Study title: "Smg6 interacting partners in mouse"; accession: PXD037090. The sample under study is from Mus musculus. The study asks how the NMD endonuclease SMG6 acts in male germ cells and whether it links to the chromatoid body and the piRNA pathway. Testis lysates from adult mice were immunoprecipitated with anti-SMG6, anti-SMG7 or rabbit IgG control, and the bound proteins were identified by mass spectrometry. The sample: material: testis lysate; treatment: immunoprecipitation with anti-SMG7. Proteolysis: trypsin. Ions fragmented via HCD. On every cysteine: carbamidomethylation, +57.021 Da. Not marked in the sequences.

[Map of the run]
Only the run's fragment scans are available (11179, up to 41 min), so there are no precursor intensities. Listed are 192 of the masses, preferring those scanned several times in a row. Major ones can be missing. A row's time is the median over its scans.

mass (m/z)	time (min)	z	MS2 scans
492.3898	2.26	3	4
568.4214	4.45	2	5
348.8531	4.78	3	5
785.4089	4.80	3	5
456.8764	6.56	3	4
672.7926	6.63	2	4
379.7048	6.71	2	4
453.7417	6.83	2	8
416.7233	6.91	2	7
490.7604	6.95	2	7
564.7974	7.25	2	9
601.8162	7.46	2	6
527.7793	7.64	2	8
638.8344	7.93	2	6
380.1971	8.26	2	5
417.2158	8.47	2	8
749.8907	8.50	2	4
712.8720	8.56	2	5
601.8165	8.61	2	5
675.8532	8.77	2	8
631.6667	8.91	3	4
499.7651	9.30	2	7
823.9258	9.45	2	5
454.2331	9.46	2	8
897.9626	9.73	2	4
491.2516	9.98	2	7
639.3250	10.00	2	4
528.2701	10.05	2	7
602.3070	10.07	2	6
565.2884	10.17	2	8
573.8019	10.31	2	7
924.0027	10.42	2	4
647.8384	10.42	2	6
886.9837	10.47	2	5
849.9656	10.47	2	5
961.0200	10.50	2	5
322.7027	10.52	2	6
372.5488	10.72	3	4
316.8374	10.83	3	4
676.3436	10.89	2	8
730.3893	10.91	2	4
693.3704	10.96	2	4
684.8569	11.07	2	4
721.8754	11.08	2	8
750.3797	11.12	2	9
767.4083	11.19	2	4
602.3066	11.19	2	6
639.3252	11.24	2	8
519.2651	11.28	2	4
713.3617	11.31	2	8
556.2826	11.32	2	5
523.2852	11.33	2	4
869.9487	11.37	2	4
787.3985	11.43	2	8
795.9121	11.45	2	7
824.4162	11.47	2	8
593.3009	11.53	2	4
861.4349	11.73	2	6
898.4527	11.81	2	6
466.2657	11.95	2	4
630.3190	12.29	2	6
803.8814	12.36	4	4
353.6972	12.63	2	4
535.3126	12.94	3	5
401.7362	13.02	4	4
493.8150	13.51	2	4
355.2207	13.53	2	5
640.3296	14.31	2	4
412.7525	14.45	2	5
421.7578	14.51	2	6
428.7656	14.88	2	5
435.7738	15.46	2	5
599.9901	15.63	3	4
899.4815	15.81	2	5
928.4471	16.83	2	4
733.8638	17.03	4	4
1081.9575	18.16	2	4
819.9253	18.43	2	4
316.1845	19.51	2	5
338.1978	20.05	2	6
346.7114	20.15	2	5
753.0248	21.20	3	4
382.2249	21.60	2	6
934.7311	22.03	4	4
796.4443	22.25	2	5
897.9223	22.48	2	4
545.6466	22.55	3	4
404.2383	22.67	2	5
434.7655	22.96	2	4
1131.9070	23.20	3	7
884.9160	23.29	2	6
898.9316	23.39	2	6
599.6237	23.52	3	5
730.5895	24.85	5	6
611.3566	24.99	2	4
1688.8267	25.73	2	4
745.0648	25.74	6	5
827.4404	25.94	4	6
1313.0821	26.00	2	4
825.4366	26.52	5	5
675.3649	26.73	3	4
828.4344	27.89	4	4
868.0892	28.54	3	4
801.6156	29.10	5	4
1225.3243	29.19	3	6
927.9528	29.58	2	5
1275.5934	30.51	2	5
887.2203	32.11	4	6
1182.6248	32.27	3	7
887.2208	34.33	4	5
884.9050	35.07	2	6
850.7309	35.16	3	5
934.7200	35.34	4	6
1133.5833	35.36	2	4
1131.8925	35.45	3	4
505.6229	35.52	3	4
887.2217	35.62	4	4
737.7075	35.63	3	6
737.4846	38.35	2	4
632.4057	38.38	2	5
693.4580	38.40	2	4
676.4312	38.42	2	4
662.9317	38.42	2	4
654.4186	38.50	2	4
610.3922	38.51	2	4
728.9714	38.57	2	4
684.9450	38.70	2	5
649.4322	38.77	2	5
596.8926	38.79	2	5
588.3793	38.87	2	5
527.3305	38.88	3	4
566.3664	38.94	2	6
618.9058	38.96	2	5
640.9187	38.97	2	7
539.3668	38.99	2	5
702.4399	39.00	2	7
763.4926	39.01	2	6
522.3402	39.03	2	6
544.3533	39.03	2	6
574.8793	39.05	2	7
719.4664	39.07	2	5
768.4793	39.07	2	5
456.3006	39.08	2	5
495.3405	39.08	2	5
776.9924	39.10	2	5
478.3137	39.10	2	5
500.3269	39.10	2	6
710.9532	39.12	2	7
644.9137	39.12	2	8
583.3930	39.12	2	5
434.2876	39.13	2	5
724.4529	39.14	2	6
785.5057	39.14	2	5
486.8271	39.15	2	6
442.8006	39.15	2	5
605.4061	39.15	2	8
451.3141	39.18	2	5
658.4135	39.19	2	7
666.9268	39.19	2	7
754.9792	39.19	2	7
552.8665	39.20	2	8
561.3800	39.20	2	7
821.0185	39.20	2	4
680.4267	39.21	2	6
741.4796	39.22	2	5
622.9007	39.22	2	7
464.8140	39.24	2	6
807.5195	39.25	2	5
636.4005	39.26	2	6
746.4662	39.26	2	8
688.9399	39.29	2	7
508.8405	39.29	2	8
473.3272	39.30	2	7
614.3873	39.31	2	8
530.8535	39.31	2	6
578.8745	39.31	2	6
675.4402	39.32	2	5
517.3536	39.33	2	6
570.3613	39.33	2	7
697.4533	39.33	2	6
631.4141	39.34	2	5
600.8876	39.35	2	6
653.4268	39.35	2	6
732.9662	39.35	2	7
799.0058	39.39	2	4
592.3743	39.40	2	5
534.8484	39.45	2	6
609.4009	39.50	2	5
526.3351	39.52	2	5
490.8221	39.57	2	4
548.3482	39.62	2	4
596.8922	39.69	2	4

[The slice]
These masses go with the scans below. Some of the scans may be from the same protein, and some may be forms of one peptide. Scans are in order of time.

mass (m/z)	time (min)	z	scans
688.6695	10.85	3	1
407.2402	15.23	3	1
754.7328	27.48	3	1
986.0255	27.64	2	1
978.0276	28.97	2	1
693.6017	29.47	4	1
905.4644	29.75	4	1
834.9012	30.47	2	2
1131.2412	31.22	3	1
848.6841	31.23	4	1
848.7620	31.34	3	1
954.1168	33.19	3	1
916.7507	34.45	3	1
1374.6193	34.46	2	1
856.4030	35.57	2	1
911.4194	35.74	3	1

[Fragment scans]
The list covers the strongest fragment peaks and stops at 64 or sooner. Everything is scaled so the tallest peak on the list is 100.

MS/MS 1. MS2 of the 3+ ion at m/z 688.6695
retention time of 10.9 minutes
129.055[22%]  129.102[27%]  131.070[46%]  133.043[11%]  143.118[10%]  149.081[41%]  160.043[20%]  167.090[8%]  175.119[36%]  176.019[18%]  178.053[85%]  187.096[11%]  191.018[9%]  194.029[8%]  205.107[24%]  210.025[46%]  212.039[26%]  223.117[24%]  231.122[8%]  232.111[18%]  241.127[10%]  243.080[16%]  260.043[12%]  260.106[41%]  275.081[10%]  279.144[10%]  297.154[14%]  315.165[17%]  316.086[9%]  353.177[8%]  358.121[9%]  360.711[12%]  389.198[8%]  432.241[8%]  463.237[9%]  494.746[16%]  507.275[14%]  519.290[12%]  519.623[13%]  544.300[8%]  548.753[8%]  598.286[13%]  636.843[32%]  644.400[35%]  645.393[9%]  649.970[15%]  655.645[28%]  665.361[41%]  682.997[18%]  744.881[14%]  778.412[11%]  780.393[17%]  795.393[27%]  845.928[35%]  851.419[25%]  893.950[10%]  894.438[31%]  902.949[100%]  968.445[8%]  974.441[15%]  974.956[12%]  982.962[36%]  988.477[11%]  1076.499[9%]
Annotated peaks: [(175.119, "y1"), (665.361, "y5"), (780.393, "y6"), (851.419, "y7"), (988.477, "y8"), (494.746, "y8++"), (636.843, "y10++"), (744.881, "y12++"), (845.928, "y14++"), (902.949, "y15++"), (982.962, "y16++"), (655.645, "y16+++"), (260.106, "b2"), (893.950, "y15-H2O++"), (894.438, "y15-NH3++"), (598.286, "b10-H2O++"), (232.111, "a2"), (682.997, "p-NH3+++"), (275.081, "internal CN"), (133.043, "imm. C(cam)")]
Putative IDs:
#1 VCNTTTDRKHADTFLER (confidence 99%)

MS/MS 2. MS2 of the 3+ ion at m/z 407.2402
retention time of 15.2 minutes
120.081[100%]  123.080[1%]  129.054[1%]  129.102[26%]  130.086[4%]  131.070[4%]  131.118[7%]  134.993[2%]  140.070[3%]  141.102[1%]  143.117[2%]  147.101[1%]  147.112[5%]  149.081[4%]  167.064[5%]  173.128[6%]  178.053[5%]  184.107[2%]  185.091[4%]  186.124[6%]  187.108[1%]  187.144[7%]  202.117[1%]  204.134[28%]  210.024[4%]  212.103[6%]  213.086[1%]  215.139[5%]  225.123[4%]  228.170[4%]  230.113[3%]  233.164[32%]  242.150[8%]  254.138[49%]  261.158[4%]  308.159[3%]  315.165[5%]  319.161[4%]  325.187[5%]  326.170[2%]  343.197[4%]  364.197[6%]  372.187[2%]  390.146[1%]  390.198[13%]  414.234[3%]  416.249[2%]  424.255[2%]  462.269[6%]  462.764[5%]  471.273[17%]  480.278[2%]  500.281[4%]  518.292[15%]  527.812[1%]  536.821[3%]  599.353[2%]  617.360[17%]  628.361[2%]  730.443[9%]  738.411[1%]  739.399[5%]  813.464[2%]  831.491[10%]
Annotated peaks: [(147.112, "y1"), (204.134, "y2"), (319.161, "y3"), (390.198, "y4"), (518.292, "y5"), (617.360, "y6"), (730.443, "y7"), (831.491, "y8"), (416.249, "y8++"), (480.278, "y9++"), (536.821, "y10++"), (261.158, "b2"), (129.102, "y1-H2O"), (130.086, "y1-NH3"), (186.124, "y2-H2O"), (187.108, "y2-NH3"), (500.281, "y5-H2O"), (599.353, "y6-H2O"), (471.273, "y9-H2O++"), (527.812, "y10-H2O++"), (372.187, "b3-NH3"), (233.164, "a2"), (187.144, "internal TI-CO"), (202.117, "internal QT-CO"), (212.103, "internal QT-H2O"), (215.139, "internal TI"), (228.170, "internal VK"), (230.113, "internal QT"), (242.150, "internal LQ"), (315.165, "internal KAD"), (325.187, "internal LQT-H2O"), (343.197, "internal LQT"), (414.234, "internal VKAD"), (120.081, "imm. F")]
Putative IDs:
#1 FLQTIVKADGK (confidence 99%)

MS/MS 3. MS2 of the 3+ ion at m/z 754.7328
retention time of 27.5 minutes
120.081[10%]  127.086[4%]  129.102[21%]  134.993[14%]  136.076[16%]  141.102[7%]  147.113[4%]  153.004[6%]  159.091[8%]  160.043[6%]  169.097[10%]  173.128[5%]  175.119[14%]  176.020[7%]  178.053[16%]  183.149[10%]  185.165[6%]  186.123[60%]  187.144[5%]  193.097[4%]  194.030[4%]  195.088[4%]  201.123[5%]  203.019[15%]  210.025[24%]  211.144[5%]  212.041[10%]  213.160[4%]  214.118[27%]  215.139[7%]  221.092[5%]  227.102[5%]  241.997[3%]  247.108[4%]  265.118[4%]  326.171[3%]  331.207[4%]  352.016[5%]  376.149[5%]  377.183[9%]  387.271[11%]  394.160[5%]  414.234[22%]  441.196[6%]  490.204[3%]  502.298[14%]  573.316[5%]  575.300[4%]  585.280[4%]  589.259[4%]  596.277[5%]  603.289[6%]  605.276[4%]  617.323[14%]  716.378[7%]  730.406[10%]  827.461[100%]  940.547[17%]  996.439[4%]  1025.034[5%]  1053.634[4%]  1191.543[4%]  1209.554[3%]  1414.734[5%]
Annotated peaks: [(175.119, "y1"), (387.271, "y3"), (502.298, "y4"), (617.323, "y5"), (730.406, "y6"), (827.461, "y7"), (414.234, "y7++"), (940.547, "y8"), (1053.634, "y9"), (1414.734, "y12"), (1025.034, "y17++"), (214.118, "b2"), (377.183, "b3"), (1209.554, "b10"), (605.276, "b10++"), (589.259, "b5-H2O"), (1191.543, "b10-H2O"), (596.277, "b10-H2O++"), (186.123, "a2"), (173.128, "internal SL-CO"), (183.149, "internal LP-CO"), (185.165, "internal IV-CO"), (201.123, "internal SL"), (211.144, "internal LP"), (213.160, "internal IV"), (247.108, "internal YT-H2O"), (265.118, "internal YT"), (326.171, "internal PLD"), (376.149, "internal YTE-H2O"), (394.160, "internal YTE"), (441.196, "internal PLDD"), (490.204, "internal KCNS"), (136.076, "imm. Y")]
Putative IDs:
#1 NVYTEIKCNSLLPLDDIVR (confidence 99%)

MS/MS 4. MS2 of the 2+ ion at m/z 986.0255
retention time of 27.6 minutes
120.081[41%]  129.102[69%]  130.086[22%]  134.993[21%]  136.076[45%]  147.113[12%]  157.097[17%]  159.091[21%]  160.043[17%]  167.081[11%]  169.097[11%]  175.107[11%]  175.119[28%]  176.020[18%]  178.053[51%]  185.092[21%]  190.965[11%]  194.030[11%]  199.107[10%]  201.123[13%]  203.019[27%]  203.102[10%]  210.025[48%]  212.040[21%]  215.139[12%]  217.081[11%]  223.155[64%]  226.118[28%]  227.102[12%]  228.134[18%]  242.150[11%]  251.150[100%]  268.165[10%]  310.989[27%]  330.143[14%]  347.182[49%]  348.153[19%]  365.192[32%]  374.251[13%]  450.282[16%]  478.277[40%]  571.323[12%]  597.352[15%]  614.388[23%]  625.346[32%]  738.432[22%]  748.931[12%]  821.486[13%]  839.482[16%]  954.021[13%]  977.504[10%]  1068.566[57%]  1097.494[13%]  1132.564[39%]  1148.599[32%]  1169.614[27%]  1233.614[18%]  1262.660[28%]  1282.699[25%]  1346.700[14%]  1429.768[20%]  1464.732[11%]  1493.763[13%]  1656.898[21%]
Annotated peaks: [(175.119, "y1"), (1132.564, "y10"), (1233.614, "y11"), (1346.700, "y12"), (1493.763, "y13"), (251.150, "b2"), (365.192, "b3"), (478.277, "b4"), (625.346, "b5"), (738.432, "b6"), (839.482, "b7"), (1068.566, "y10-CH4SO"), (1169.614, "y11-CH4SO"), (1282.699, "y12-CH4SO"), (1429.768, "y13-CH4SO"), (1656.898, "y15-CH4SO"), (347.182, "b3-H2O"), (223.155, "a2"), (450.282, "a4"), (597.352, "a5"), (954.021, "p-CH4SO++"), (977.504, "p-NH3++"), (268.165, "internal PGL"), (120.081, "imm. F")]
Putative IDs:
#1 HLNLFLTPGLLEAETM[Oxidation]R (confidence 90%)

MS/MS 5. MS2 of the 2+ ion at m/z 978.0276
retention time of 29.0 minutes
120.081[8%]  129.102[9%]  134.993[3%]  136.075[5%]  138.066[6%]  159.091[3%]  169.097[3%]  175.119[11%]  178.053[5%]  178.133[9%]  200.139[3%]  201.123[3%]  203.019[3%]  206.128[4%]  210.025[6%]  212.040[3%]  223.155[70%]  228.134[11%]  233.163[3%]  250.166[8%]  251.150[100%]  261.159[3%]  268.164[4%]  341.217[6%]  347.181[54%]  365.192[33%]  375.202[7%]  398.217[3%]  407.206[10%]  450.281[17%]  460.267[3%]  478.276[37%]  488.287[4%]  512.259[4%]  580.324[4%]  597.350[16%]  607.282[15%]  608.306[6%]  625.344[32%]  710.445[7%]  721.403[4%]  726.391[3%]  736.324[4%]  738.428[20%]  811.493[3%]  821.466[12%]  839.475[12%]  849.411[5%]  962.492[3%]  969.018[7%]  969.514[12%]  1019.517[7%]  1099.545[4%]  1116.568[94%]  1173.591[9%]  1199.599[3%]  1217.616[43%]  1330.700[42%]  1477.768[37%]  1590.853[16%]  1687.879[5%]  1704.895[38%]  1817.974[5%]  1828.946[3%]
Compared with scan 4, this peptide measures about 16.00 Da lighter. Shared peaks include that scan's b2, b3, b4, b5, b6, b7 and y1. Shifted by that mass: scan 4's y10 to 1116.568, y11 to 1217.616, y12 to 1330.700, y13 to 1477.768.
Annotated peaks: [(175.119, "y1"), (407.206, "y3"), (607.282, "y5"), (736.324, "y6"), (849.411, "y7"), (962.492, "y8"), (1019.517, "y9"), (1116.568, "y10"), (1217.616, "y11"), (1330.700, "y12"), (1477.768, "y13"), (1590.853, "y14"), (1704.895, "y15"), (1817.974, "y16"), (251.150, "b2"), (365.192, "b3"), (478.276, "b4"), (625.344, "b5"), (738.428, "b6"), (839.475, "b7"), (1099.545, "y10-NH3"), (1199.599, "y11-H2O"), (1687.879, "y15-NH3"), (347.181, "b3-H2O"), (460.267, "b4-H2O"), (721.403, "b6-NH3"), (821.466, "b7-H2O"), (223.155, "a2"), (450.281, "a4"), (597.350, "a5"), (969.018, "p-H2O++"), (969.514, "p-NH3++"), (200.139, "internal LN-CO"), (228.134, "internal LN"), (233.163, "internal LF-CO"), (261.159, "internal LF"), (268.164, "internal PGL"), (341.217, "internal LNL"), (375.202, "internal NLF"), (488.287, "internal LNLF"), (120.081, "imm. F")]
Putative IDs:
#1 HLNLFLTPGLLEAETMR (confidence 99%)

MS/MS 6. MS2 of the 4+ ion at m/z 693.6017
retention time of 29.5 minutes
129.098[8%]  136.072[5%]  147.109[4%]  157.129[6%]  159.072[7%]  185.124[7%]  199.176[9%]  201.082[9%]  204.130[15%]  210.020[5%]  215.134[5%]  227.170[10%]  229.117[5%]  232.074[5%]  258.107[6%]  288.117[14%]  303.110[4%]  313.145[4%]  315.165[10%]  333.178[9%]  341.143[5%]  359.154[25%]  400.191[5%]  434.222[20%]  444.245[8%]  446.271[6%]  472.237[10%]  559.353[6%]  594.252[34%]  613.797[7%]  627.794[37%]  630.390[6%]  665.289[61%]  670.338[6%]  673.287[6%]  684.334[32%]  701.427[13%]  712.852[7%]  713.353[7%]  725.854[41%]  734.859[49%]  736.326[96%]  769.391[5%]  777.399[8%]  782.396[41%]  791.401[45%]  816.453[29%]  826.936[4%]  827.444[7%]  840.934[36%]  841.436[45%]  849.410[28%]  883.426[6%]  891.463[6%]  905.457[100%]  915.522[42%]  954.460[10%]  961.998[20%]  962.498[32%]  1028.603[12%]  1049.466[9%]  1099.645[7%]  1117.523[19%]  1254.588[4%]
Annotated peaks: [(333.178, "y3"), (434.222, "y4"), (594.252, "y5"), (665.289, "y6"), (736.326, "y7"), (849.410, "y8"), (962.498, "y9"), (400.191, "b4"), (673.287, "b7"), (883.426, "b9"), (954.460, "b10"), (1117.523, "b11"), (1254.588, "b12"), (627.794, "b12++"), (684.334, "b13++"), (734.859, "b14++"), (791.401, "b15++"), (840.934, "b16++"), (905.457, "b17++"), (961.998, "b18++"), (315.165, "y3-H2O"), (725.854, "b14-H2O++"), (782.396, "b15-H2O++"), (229.117, "internal VE"), (232.074, "internal AC"), (303.110, "internal AAC"), (841.436, "b16++ M+1")]
Putative IDs:
#1 ARGDESGPLAYHITLVELLAACTEGK (confidence 99%)
Another precursor seems to contribute: TGEAIVDAALSALR, charge 2, m/z 693.88; its peaks: b3 288.117, b4 359.154, y4 446.271, b5 472.237, y5 559.353, y6 630.390, y7 701.427, y8 816.453, y9 915.522, y10 1028.603, y11 1099.645

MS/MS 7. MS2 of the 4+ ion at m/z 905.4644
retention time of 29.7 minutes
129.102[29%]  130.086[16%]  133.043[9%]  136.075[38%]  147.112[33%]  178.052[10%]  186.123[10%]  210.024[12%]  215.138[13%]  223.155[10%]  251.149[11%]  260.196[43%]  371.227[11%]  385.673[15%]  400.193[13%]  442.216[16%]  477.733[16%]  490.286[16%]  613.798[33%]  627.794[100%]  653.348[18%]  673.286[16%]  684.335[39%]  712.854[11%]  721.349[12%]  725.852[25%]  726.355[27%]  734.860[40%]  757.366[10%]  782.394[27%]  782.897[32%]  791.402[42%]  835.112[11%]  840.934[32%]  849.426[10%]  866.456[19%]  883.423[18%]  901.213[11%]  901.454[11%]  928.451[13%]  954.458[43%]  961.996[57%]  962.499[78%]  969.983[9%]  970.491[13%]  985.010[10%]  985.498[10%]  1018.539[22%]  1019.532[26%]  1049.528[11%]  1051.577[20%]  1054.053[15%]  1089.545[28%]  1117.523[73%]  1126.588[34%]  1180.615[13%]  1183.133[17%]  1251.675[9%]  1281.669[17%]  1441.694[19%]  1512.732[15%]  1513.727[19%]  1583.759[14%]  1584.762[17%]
Compared with scan 6, the neutral mass is about 847.45 Da heavier. The peaks in common include that scan's b10, b11, b12++, b13++, b14++, b15++, b16++ and b18++. Shifted by that mass: that scan's y3 to 1180.615 (y10 here), y4 to 1281.669 (y11 here), y5 to 1441.694 (y12 here), y6 to 1512.732 (y13 here), y7 to 1583.759 (y14 here).
Annotated peaks: [(147.112, "y1"), (260.196, "y2"), (490.286, "y4"), (653.348, "y5"), (866.456, "y7"), (1051.577, "y9"), (1180.615, "y10"), (1281.669, "y11"), (1441.694, "y12"), (721.349, "y12++"), (1512.732, "y13"), (1583.759, "y14"), (969.983, "y17++"), (1019.532, "y18++"), (1126.588, "y20++"), (1183.133, "y21++"), (400.193, "b4"), (673.286, "b7"), (385.673, "b8++"), (883.423, "b9"), (442.216, "b9++"), (954.458, "b10"), (477.733, "b10++"), (1117.523, "b11"), (627.794, "b12++"), (684.335, "b13++"), (734.860, "b14++"), (791.402, "b15++"), (840.934, "b16++"), (961.996, "b18++"), (1018.539, "b19++"), (1054.053, "b20++"), (129.102, "y1-H2O"), (130.086, "y1-NH3"), (371.227, "y3-H2O"), (849.426, "y7-NH3"), (725.852, "b14-H2O++"), (782.394, "b15-H2O++"), (901.213, "p-NH3++++"), (186.123, "internal GK"), (215.138, "internal IT"), (223.155, "internal HI-CO"), (251.149, "internal HI"), (133.043, "imm. C(cam)"), (136.075, "imm. Y"), (726.355, "b14-H2O++ M+1"), (782.897, "b15-H2O++ M+1"), (962.499, "b18++ M+1"), (970.491, "y17++ M+1"), (1513.727, "y13 M+1"), (1584.762, "y14 M+1")]
Putative IDs:
#1 ARGDESGPLAYHITLVELLAACTEGKNVYTEIK (confidence 99%)

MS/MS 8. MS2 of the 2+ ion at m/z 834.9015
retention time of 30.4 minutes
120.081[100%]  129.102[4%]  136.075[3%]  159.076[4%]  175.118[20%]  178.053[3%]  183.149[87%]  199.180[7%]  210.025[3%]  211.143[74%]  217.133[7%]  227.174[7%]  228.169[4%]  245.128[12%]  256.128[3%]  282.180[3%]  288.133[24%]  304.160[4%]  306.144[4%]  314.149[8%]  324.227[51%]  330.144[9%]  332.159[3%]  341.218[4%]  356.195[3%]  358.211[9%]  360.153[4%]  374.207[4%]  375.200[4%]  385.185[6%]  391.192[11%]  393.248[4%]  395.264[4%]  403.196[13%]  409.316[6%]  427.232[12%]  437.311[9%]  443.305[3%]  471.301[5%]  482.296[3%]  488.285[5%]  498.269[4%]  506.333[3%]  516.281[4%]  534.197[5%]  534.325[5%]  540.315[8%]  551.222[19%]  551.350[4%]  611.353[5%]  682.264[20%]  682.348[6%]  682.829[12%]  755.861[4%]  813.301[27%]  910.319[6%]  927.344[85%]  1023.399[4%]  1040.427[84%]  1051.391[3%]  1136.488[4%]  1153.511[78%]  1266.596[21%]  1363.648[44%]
Annotated peaks: [(175.118, "y1"), (304.160, "y2"), (391.192, "y3"), (551.222, "y4"), (682.264, "y5"), (813.301, "y6"), (927.344, "y7"), (1040.427, "y8"), (1153.511, "y9"), (1266.596, "y10"), (1363.648, "y11"), (755.861, "y12++"), (159.076, "b2"), (306.144, "b3"), (403.196, "b4"), (516.281, "b5"), (534.197, "y4-NH3"), (910.319, "y7-NH3"), (1023.399, "y8-NH3"), (1136.488, "y9-NH3"), (288.133, "b3-H2O"), (385.185, "b4-H2O"), (498.269, "b5-H2O"), (611.353, "b6-H2O"), (375.200, "a4"), (488.285, "a5"), (183.149, "internal PI-CO"), (199.180, "internal IL-CO"), (211.143, "internal PI"), (217.133, "internal FP-CO"), (227.174, "internal IL"), (245.128, "internal FP"), (314.149, "internal SFP-H2O"), (324.227, "internal PIL"), (332.159, "internal SFP"), (341.218, "internal LLN"), (358.211, "internal FPI"), (437.311, "internal PILL"), (551.350, "internal PILLN"), (120.081, "imm. F")]
Putative IDs:
#1 ASFPILLNMMCSER (confidence 99%)

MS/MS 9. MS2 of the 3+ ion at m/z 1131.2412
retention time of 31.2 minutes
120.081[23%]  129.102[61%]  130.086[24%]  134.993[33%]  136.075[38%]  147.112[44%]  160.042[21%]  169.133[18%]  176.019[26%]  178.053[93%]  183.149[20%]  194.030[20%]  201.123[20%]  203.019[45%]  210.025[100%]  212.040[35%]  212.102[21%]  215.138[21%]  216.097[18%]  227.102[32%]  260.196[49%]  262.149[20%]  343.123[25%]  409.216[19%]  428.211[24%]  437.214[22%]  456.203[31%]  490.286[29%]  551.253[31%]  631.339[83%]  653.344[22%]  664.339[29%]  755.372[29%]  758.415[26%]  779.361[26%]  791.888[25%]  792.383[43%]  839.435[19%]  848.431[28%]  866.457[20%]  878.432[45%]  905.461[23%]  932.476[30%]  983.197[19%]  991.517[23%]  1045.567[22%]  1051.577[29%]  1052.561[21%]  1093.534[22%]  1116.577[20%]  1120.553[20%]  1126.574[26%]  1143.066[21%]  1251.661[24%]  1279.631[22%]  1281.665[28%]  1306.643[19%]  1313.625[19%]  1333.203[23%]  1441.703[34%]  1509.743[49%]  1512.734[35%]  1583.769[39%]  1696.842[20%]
Compared with scan 7, this peptide measures about 227.13 Da lighter. Recurring here: scan 7's y4, y5, y7, y9, y11, y12, y13 and y14. Moved by the same mass, divided by the ion's charge: that scan's b18++ to 848.431 (b16++ here).
Annotated peaks: [(147.112, "y1"), (260.196, "y2"), (490.286, "y4"), (653.344, "y5"), (866.457, "y7"), (1051.577, "y9"), (1281.665, "y11"), (1441.703, "y12"), (1512.734, "y13"), (1583.769, "y14"), (792.383, "y14++"), (1696.842, "y15"), (905.461, "y16++"), (1251.661, "y22++"), (1333.203, "y23++"), (791.888, "b15++"), (848.431, "b16++"), (129.102, "y1-H2O"), (130.086, "y1-NH3"), (839.435, "b16-H2O++"), (136.075, "imm. Y")]
Putative IDs:
#1 GDESGPLAYHITLVELLAACTEGKNVYTEIK (confidence 99%)

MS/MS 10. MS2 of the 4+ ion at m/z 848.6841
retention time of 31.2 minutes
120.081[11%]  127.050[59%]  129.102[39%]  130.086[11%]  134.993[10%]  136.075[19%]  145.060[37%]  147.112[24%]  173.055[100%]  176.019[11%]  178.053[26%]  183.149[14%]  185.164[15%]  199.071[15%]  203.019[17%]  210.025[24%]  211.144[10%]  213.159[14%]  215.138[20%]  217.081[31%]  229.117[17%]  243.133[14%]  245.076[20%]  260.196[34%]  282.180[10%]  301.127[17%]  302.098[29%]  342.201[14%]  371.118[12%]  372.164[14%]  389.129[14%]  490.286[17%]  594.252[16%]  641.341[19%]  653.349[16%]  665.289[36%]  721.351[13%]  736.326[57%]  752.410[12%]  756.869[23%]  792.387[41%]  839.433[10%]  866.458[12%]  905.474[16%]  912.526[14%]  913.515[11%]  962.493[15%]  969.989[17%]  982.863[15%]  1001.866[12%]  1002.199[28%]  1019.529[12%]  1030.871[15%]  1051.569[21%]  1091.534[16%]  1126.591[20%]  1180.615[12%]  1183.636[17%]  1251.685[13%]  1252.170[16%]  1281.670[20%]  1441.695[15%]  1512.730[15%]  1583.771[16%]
Same neutral mass as scan 9, at another charge and at about the same time. Shared peaks include that scan's y7, y9, y11, y12, y13, y14, y14++ and y16++.
Annotated peaks: [(147.112, "y1"), (260.196, "y2"), (490.286, "y4"), (653.349, "y5"), (752.410, "y6"), (866.458, "y7"), (1051.569, "y9"), (1180.615, "y10"), (1281.670, "y11"), (641.341, "y11++"), (1441.695, "y12"), (721.351, "y12++"), (1512.730, "y13"), (756.869, "y13++"), (1583.771, "y14"), (792.387, "y14++"), (905.474, "y16++"), (969.989, "y17++"), (1019.529, "y18++"), (1126.591, "y20++"), (982.863, "y26+++"), (1001.866, "y27+++"), (1030.871, "y28+++"), (173.055, "b2"), (302.098, "b3"), (389.129, "b4"), (129.102, "y1-H2O"), (130.086, "y1-NH3"), (371.118, "b4-H2O"), (839.433, "b16-H2O++"), (145.060, "a2"), (183.149, "internal PL-CO"), (185.164, "internal LV-CO"), (199.071, "internal ES-H2O"), (211.144, "internal PL"), (213.159, "internal LV"), (215.138, "internal IT"), (217.081, "internal ES"), (229.117, "internal VE"), (243.133, "internal EL"), (245.076, "internal DE"), (282.180, "internal PLA"), (301.127, "internal YH"), (342.201, "internal LVE"), (372.164, "internal AYH"), (136.075, "imm. Y"), (1002.199, "y27+++ M+1")]
Putative IDs:
#1 GDESGPLAYHITLVELLAACTEGKNVYTEIK (confidence 99%)

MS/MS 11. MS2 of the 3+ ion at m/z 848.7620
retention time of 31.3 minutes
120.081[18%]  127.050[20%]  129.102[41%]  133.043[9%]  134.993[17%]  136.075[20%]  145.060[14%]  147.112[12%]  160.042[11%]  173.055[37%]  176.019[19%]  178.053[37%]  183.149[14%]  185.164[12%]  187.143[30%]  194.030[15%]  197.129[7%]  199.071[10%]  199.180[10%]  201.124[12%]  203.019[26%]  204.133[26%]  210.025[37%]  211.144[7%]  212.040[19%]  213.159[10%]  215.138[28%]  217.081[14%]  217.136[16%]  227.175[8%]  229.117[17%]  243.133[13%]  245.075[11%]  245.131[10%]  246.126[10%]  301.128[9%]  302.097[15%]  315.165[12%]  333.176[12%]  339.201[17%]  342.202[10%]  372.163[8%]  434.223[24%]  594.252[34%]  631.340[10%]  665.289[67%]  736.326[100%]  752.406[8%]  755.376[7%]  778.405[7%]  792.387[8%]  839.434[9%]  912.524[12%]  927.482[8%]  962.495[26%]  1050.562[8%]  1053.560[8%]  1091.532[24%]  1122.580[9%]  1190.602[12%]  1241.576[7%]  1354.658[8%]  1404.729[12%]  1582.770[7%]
Against scan 6, this peptide measures about 227.11 Da lighter. Recurring here: scan 6's y3, y4, y5, y6, y7 and y9.
Annotated peaks: [(147.112, "y1"), (204.133, "y2"), (333.176, "y3"), (434.223, "y4"), (594.252, "y5"), (665.289, "y6"), (736.326, "y7"), (962.495, "y9"), (1091.532, "y10"), (1190.602, "y11"), (1404.729, "y13"), (173.055, "b2"), (302.097, "b3"), (1241.576, "b12"), (1354.658, "b13"), (1582.770, "b15"), (129.102, "y1-H2O"), (315.165, "y3-H2O"), (145.060, "a2"), (183.149, "internal PL-CO"), (185.164, "internal LV-CO"), (187.143, "internal IT-CO"), (197.129, "internal IT-H2O"), (199.071, "internal ES-H2O"), (199.180, "internal LL-CO"), (201.124, "internal VE-CO"), (211.144, "internal PL"), (213.159, "internal LV"), (215.138, "internal IT"), (217.081, "internal ES"), (227.175, "internal LL"), (229.117, "internal VE"), (243.133, "internal EL"), (245.075, "internal DE"), (301.128, "internal YH"), (339.201, "internal GPLA"), (342.202, "internal LVE"), (372.163, "internal AYH"), (133.043, "imm. C(cam)"), (136.075, "imm. Y")]
Putative IDs:
#1 GDESGPLAYHITLVELLAACTEGK (confidence 99%)

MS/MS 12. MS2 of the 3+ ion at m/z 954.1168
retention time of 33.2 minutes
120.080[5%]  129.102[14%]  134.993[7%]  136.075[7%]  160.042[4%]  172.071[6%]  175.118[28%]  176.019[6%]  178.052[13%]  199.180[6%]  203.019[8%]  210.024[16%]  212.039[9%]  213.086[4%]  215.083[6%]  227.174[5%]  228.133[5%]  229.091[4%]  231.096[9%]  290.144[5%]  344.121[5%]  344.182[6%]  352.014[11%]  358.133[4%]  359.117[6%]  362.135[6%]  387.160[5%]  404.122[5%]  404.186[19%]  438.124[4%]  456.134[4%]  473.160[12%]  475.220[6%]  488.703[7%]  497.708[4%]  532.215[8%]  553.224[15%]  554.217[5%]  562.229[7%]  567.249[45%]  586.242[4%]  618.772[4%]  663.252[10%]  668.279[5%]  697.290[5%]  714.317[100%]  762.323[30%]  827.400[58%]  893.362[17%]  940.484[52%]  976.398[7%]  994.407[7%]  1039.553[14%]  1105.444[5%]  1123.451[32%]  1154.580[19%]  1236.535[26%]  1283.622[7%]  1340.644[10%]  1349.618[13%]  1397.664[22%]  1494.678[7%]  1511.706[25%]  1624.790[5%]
Annotated peaks: [(175.118, "y1"), (290.144, "y2"), (404.186, "y3"), (567.249, "y4"), (714.317, "y5"), (827.400, "y6"), (940.484, "y7"), (1039.553, "y8"), (1154.580, "y9"), (1283.622, "y10"), (1340.644, "y11"), (1397.664, "y12"), (1511.706, "y13"), (1624.790, "y14"), (532.215, "b4"), (663.252, "b5"), (762.323, "b6"), (893.362, "b7"), (994.407, "b8"), (497.708, "b8++"), (1123.451, "b9"), (562.229, "b9++"), (1236.535, "b10"), (618.772, "b10++"), (1349.618, "b11"), (387.160, "y3-NH3"), (697.290, "y5-NH3"), (1494.678, "y13-NH3"), (976.398, "b8-H2O"), (488.703, "b8-H2O++"), (1105.444, "b9-H2O"), (553.224, "b9-H2O++"), (172.071, "internal NG"), (199.180, "internal LI-CO"), (213.086, "internal TE-H2O"), (227.174, "internal LI"), (228.133, "internal IN"), (229.091, "internal NGG"), (231.096, "internal TE"), (344.182, "internal TEL"), (358.133, "internal NGGE"), (359.117, "internal GGED"), (362.135, "internal MTE"), (404.122, "internal CQD"), (475.220, "internal MTEL"), (120.080, "imm. F"), (136.075, "imm. Y")]
Putative IDs:
#1 KCQDMVMTELINGGEDVLIFYNDR (confidence 99%)

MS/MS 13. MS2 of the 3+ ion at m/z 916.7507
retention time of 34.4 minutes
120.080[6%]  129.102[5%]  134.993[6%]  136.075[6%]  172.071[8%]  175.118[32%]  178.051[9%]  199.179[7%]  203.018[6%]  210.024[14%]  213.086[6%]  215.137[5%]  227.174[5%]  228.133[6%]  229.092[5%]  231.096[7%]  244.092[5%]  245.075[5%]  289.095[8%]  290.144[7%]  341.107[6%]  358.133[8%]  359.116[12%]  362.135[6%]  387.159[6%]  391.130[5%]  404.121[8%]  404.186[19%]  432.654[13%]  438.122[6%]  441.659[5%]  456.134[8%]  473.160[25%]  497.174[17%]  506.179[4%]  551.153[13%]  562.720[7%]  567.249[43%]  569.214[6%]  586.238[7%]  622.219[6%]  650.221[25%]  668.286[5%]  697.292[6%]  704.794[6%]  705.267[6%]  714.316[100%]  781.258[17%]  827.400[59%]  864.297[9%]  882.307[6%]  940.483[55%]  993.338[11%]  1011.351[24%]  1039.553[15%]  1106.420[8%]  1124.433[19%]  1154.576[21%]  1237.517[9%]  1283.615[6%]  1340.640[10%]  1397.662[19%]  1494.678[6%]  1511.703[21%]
Relative to scan 12, the neutral mass is about 112.10 Da lighter. Shared peaks include that scan's y6, y7, y8, y9, y10, y11, y12 and y13. Shifted by that mass: that scan's b5 to 551.153 (b4 here), b6 to 650.221 (b5 here), b7 to 781.258 (b6 here), b8 to 882.307 (b7 here), b9 to 1011.351 (b8 here).
Annotated peaks: [(175.118, "y1"), (290.144, "y2"), (404.186, "y3"), (567.249, "y4"), (714.316, "y5"), (827.400, "y6"), (940.483, "y7"), (1039.553, "y8"), (1154.576, "y9"), (1283.615, "y10"), (1340.640, "y11"), (1397.662, "y12"), (1511.703, "y13"), (289.095, "b2"), (404.121, "b3"), (551.153, "b4"), (650.221, "b5"), (781.258, "b6"), (882.307, "b7"), (1011.351, "b8"), (1124.433, "b9"), (1237.517, "b10"), (387.159, "y3-NH3"), (697.292, "y5-NH3"), (1494.678, "y13-NH3"), (864.297, "b7-H2O"), (993.338, "b8-H2O"), (1106.420, "b9-H2O"), (172.071, "internal NG"), (199.179, "internal LI-CO"), (213.086, "internal TE-H2O"), (227.174, "internal LI"), (228.133, "internal IN"), (229.092, "internal NGG"), (231.096, "internal TE"), (244.092, "internal QD"), (245.075, "internal ED"), (358.133, "internal NGGE"), (359.116, "internal GGED"), (362.135, "internal DM[Oxidation]V"), (120.080, "imm. F"), (136.075, "imm. Y")]
Putative IDs:
#1 CQDM[Oxidation]VMTELINGGEDVLIFYNDR (confidence 99%)

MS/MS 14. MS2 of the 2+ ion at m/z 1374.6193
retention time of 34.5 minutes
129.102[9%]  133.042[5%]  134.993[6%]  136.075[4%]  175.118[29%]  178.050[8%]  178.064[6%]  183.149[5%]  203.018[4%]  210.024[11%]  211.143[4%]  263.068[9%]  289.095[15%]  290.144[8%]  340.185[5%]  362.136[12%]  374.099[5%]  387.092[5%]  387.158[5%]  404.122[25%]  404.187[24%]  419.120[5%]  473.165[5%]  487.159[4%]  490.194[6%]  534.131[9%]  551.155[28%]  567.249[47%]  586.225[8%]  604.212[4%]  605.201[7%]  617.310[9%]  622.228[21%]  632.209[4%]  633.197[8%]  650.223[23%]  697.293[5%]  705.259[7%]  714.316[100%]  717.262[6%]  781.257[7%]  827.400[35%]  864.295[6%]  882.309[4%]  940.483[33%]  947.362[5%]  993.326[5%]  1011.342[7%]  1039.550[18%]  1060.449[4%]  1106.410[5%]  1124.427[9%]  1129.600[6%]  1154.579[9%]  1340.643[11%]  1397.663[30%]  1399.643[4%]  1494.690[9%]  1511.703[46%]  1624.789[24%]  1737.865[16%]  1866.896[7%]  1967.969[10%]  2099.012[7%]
Same neutral mass as scan 13, at another charge and at about the same time. Shared peaks include that scan's y5, y6, y7, y8, y9, y11, y12 and y13.
Annotated peaks: [(175.118, "y1"), (290.144, "y2"), (404.187, "y3"), (567.249, "y4"), (714.316, "y5"), (827.400, "y6"), (940.483, "y7"), (1039.550, "y8"), (1154.579, "y9"), (1340.643, "y11"), (1397.663, "y12"), (1511.703, "y13"), (1624.789, "y14"), (1737.865, "y15"), (1866.896, "y16"), (1967.969, "y17"), (2099.012, "y18"), (289.095, "b2"), (404.122, "b3"), (551.155, "b4"), (650.223, "b5"), (781.257, "b6"), (882.309, "b7"), (1124.427, "b9"), (387.158, "y3-NH3"), (697.293, "y5-NH3"), (1494.690, "y13-NH3"), (387.092, "b3-NH3"), (487.159, "b4-CH4SO"), (534.131, "b4-NH3"), (586.225, "b5-CH4SO"), (632.209, "b5-H2O"), (633.197, "b5-NH3"), (717.262, "b6-CH4SO"), (864.295, "b7-H2O"), (133.042, "a1"), (622.228, "a5"), (263.068, "internal DM[Oxidation]"), (362.136, "internal DM[Oxidation]V"), (490.194, "internal QDM[Oxidation]V"), (136.075, "imm. Y")]
Putative IDs:
#1 CQDM[Oxidation]VMTELINGGEDVLIFYNDR (confidence 99%)

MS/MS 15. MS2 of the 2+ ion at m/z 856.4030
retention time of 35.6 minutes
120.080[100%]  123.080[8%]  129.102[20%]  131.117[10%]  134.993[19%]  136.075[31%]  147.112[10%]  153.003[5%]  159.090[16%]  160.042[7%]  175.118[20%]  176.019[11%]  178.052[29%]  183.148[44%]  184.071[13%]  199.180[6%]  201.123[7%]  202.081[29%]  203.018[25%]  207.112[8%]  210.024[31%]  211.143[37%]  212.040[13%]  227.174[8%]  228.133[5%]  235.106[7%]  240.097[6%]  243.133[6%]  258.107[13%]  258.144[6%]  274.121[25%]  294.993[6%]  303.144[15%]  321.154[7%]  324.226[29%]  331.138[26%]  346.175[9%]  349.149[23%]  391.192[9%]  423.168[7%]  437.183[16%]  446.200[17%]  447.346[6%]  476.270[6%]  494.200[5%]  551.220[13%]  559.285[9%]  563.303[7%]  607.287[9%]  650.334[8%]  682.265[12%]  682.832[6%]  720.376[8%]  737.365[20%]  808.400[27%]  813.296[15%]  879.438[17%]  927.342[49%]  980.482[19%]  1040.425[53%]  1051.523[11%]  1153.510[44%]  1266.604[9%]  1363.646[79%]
Against scan 8, this peptide measures about 43.00 Da heavier. Shared peaks include scan 8's y4, y5, y6, y7, y8, y9, y10 and y11. Moved by the same mass: that scan's b2 to 202.081, b3 to 349.149, b4 to 446.200, b5 to 559.285.
Annotated peaks: [(175.118, "y1"), (391.192, "y3"), (551.220, "y4"), (682.265, "y5"), (813.296, "y6"), (927.342, "y7"), (1040.425, "y8"), (1153.510, "y9"), (1266.604, "y10"), (1363.646, "y11"), (202.081, "b2"), (349.149, "b3"), (446.200, "b4"), (559.285, "b5"), (184.071, "b2-H2O"), (331.138, "b3-H2O"), (321.154, "a3"), (183.148, "internal PI-CO"), (199.180, "internal IL-CO"), (207.112, "internal SF-CO"), (211.143, "internal PI"), (227.174, "internal IL"), (228.133, "internal LN"), (235.106, "internal SF"), (324.226, "internal PIL"), (120.080, "imm. F")]
Putative IDs:
#1 [Carbamyl]-ASFPILLNMMCSER (confidence 85%)
#2 other (confidence 15%)

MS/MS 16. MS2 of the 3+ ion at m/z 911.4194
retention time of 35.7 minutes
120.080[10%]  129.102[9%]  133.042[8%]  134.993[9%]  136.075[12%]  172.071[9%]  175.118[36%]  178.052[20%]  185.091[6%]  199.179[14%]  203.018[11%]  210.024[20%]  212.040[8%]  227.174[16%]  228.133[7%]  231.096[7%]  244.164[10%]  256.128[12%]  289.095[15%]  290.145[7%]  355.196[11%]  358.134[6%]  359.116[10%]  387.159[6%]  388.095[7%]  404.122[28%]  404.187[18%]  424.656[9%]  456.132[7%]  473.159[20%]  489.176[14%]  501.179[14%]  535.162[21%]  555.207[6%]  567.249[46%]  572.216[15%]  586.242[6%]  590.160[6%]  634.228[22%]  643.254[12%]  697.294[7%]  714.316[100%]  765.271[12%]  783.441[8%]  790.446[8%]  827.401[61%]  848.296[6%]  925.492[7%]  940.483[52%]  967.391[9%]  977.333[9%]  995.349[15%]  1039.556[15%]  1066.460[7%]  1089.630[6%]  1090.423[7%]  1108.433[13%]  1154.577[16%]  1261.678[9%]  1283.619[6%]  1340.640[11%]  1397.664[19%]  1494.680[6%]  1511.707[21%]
Relative to scan 14, the neutral mass is about 15.99 Da lighter. Recurring here: that scan's y5, y6, y7, y8, y9, y11, y12 and y13. Shifted by that mass: that scan's b4 to 535.162, b5 to 634.228, b6 to 765.271, b9 to 1108.433.
Annotated peaks: [(175.118, "y1"), (290.145, "y2"), (404.187, "y3"), (567.249, "y4"), (714.316, "y5"), (827.401, "y6"), (940.483, "y7"), (1039.556, "y8"), (1154.577, "y9"), (1283.619, "y10"), (1340.640, "y11"), (1397.664, "y12"), (1511.707, "y13"), (289.095, "b2"), (404.122, "b3"), (535.162, "b4"), (634.228, "b5"), (765.271, "b6"), (995.349, "b8"), (1108.433, "b9"), (387.159, "y3-NH3"), (697.294, "y5-NH3"), (1494.680, "y13-NH3"), (1090.423, "b9-H2O"), (133.042, "a1"), (172.071, "internal NG"), (199.179, "internal LI-CO"), (227.174, "internal LI"), (228.133, "internal IN"), (231.096, "internal TE"), (358.134, "internal NGGE"), (359.116, "internal GGED"), (120.080, "imm. F"), (136.075, "imm. Y")]
Putative IDs:
#1 CQDMVMTELINGGEDVLIFYNDR (confidence 99%)

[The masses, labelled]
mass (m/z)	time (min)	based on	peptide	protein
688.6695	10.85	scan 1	VCNTTTDRKHADTFLER	Itpr2
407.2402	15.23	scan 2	FLQTIVKADGK	Itpr2
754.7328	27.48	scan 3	NVYTEIKCNSLLPLDDIVR	Itpr2 (or a close relative)
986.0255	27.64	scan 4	HLNLFLTPGLLEAETM[Oxidation]R	Itpr2
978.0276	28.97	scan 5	HLNLFLTPGLLEAETMR	Itpr2
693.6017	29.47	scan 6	ARGDESGPLAYHITLVELLAACTEGK	Itpr2
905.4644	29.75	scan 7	ARGDESGPLAYHITLVELLAACTEGKNVYTEIK	Itpr2
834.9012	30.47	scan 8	ASFPILLNMMCSER	Itpr2
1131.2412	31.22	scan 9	GDESGPLAYHITLVELLAACTEGKNVYTEIK	Itpr2
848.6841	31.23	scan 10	GDESGPLAYHITLVELLAACTEGKNVYTEIK	Itpr2
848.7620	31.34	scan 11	GDESGPLAYHITLVELLAACTEGK	Itpr2
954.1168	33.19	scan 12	KCQDMVMTELINGGEDVLIFYNDR	Itpr2
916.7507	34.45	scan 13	CQDM[Oxidation]VMTELINGGEDVLIFYNDR	Itpr2
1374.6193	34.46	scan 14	CQDM[Oxidation]VMTELINGGEDVLIFYNDR	Itpr2
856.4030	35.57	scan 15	[Carbamyl]-ASFPILLNMMCSER	Itpr2
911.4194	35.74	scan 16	CQDMVMTELINGGEDVLIFYNDR	Itpr2

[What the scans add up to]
- Scans 1, 2, 3, 4, 5, 6, 7, 8, 9, 10, 11, 12, 13, 14, 15 and 16: 11 peptides of Inositol 1,4,5-trisphosphate-gated calcium channel ITPR2 (Itpr2, Q9Z329). These scans cover residues 1259-1275, 1312-1322, 1326-1408 and 1461-1477 of its 2701 residues. 1 of the peptides could also come from a close relative.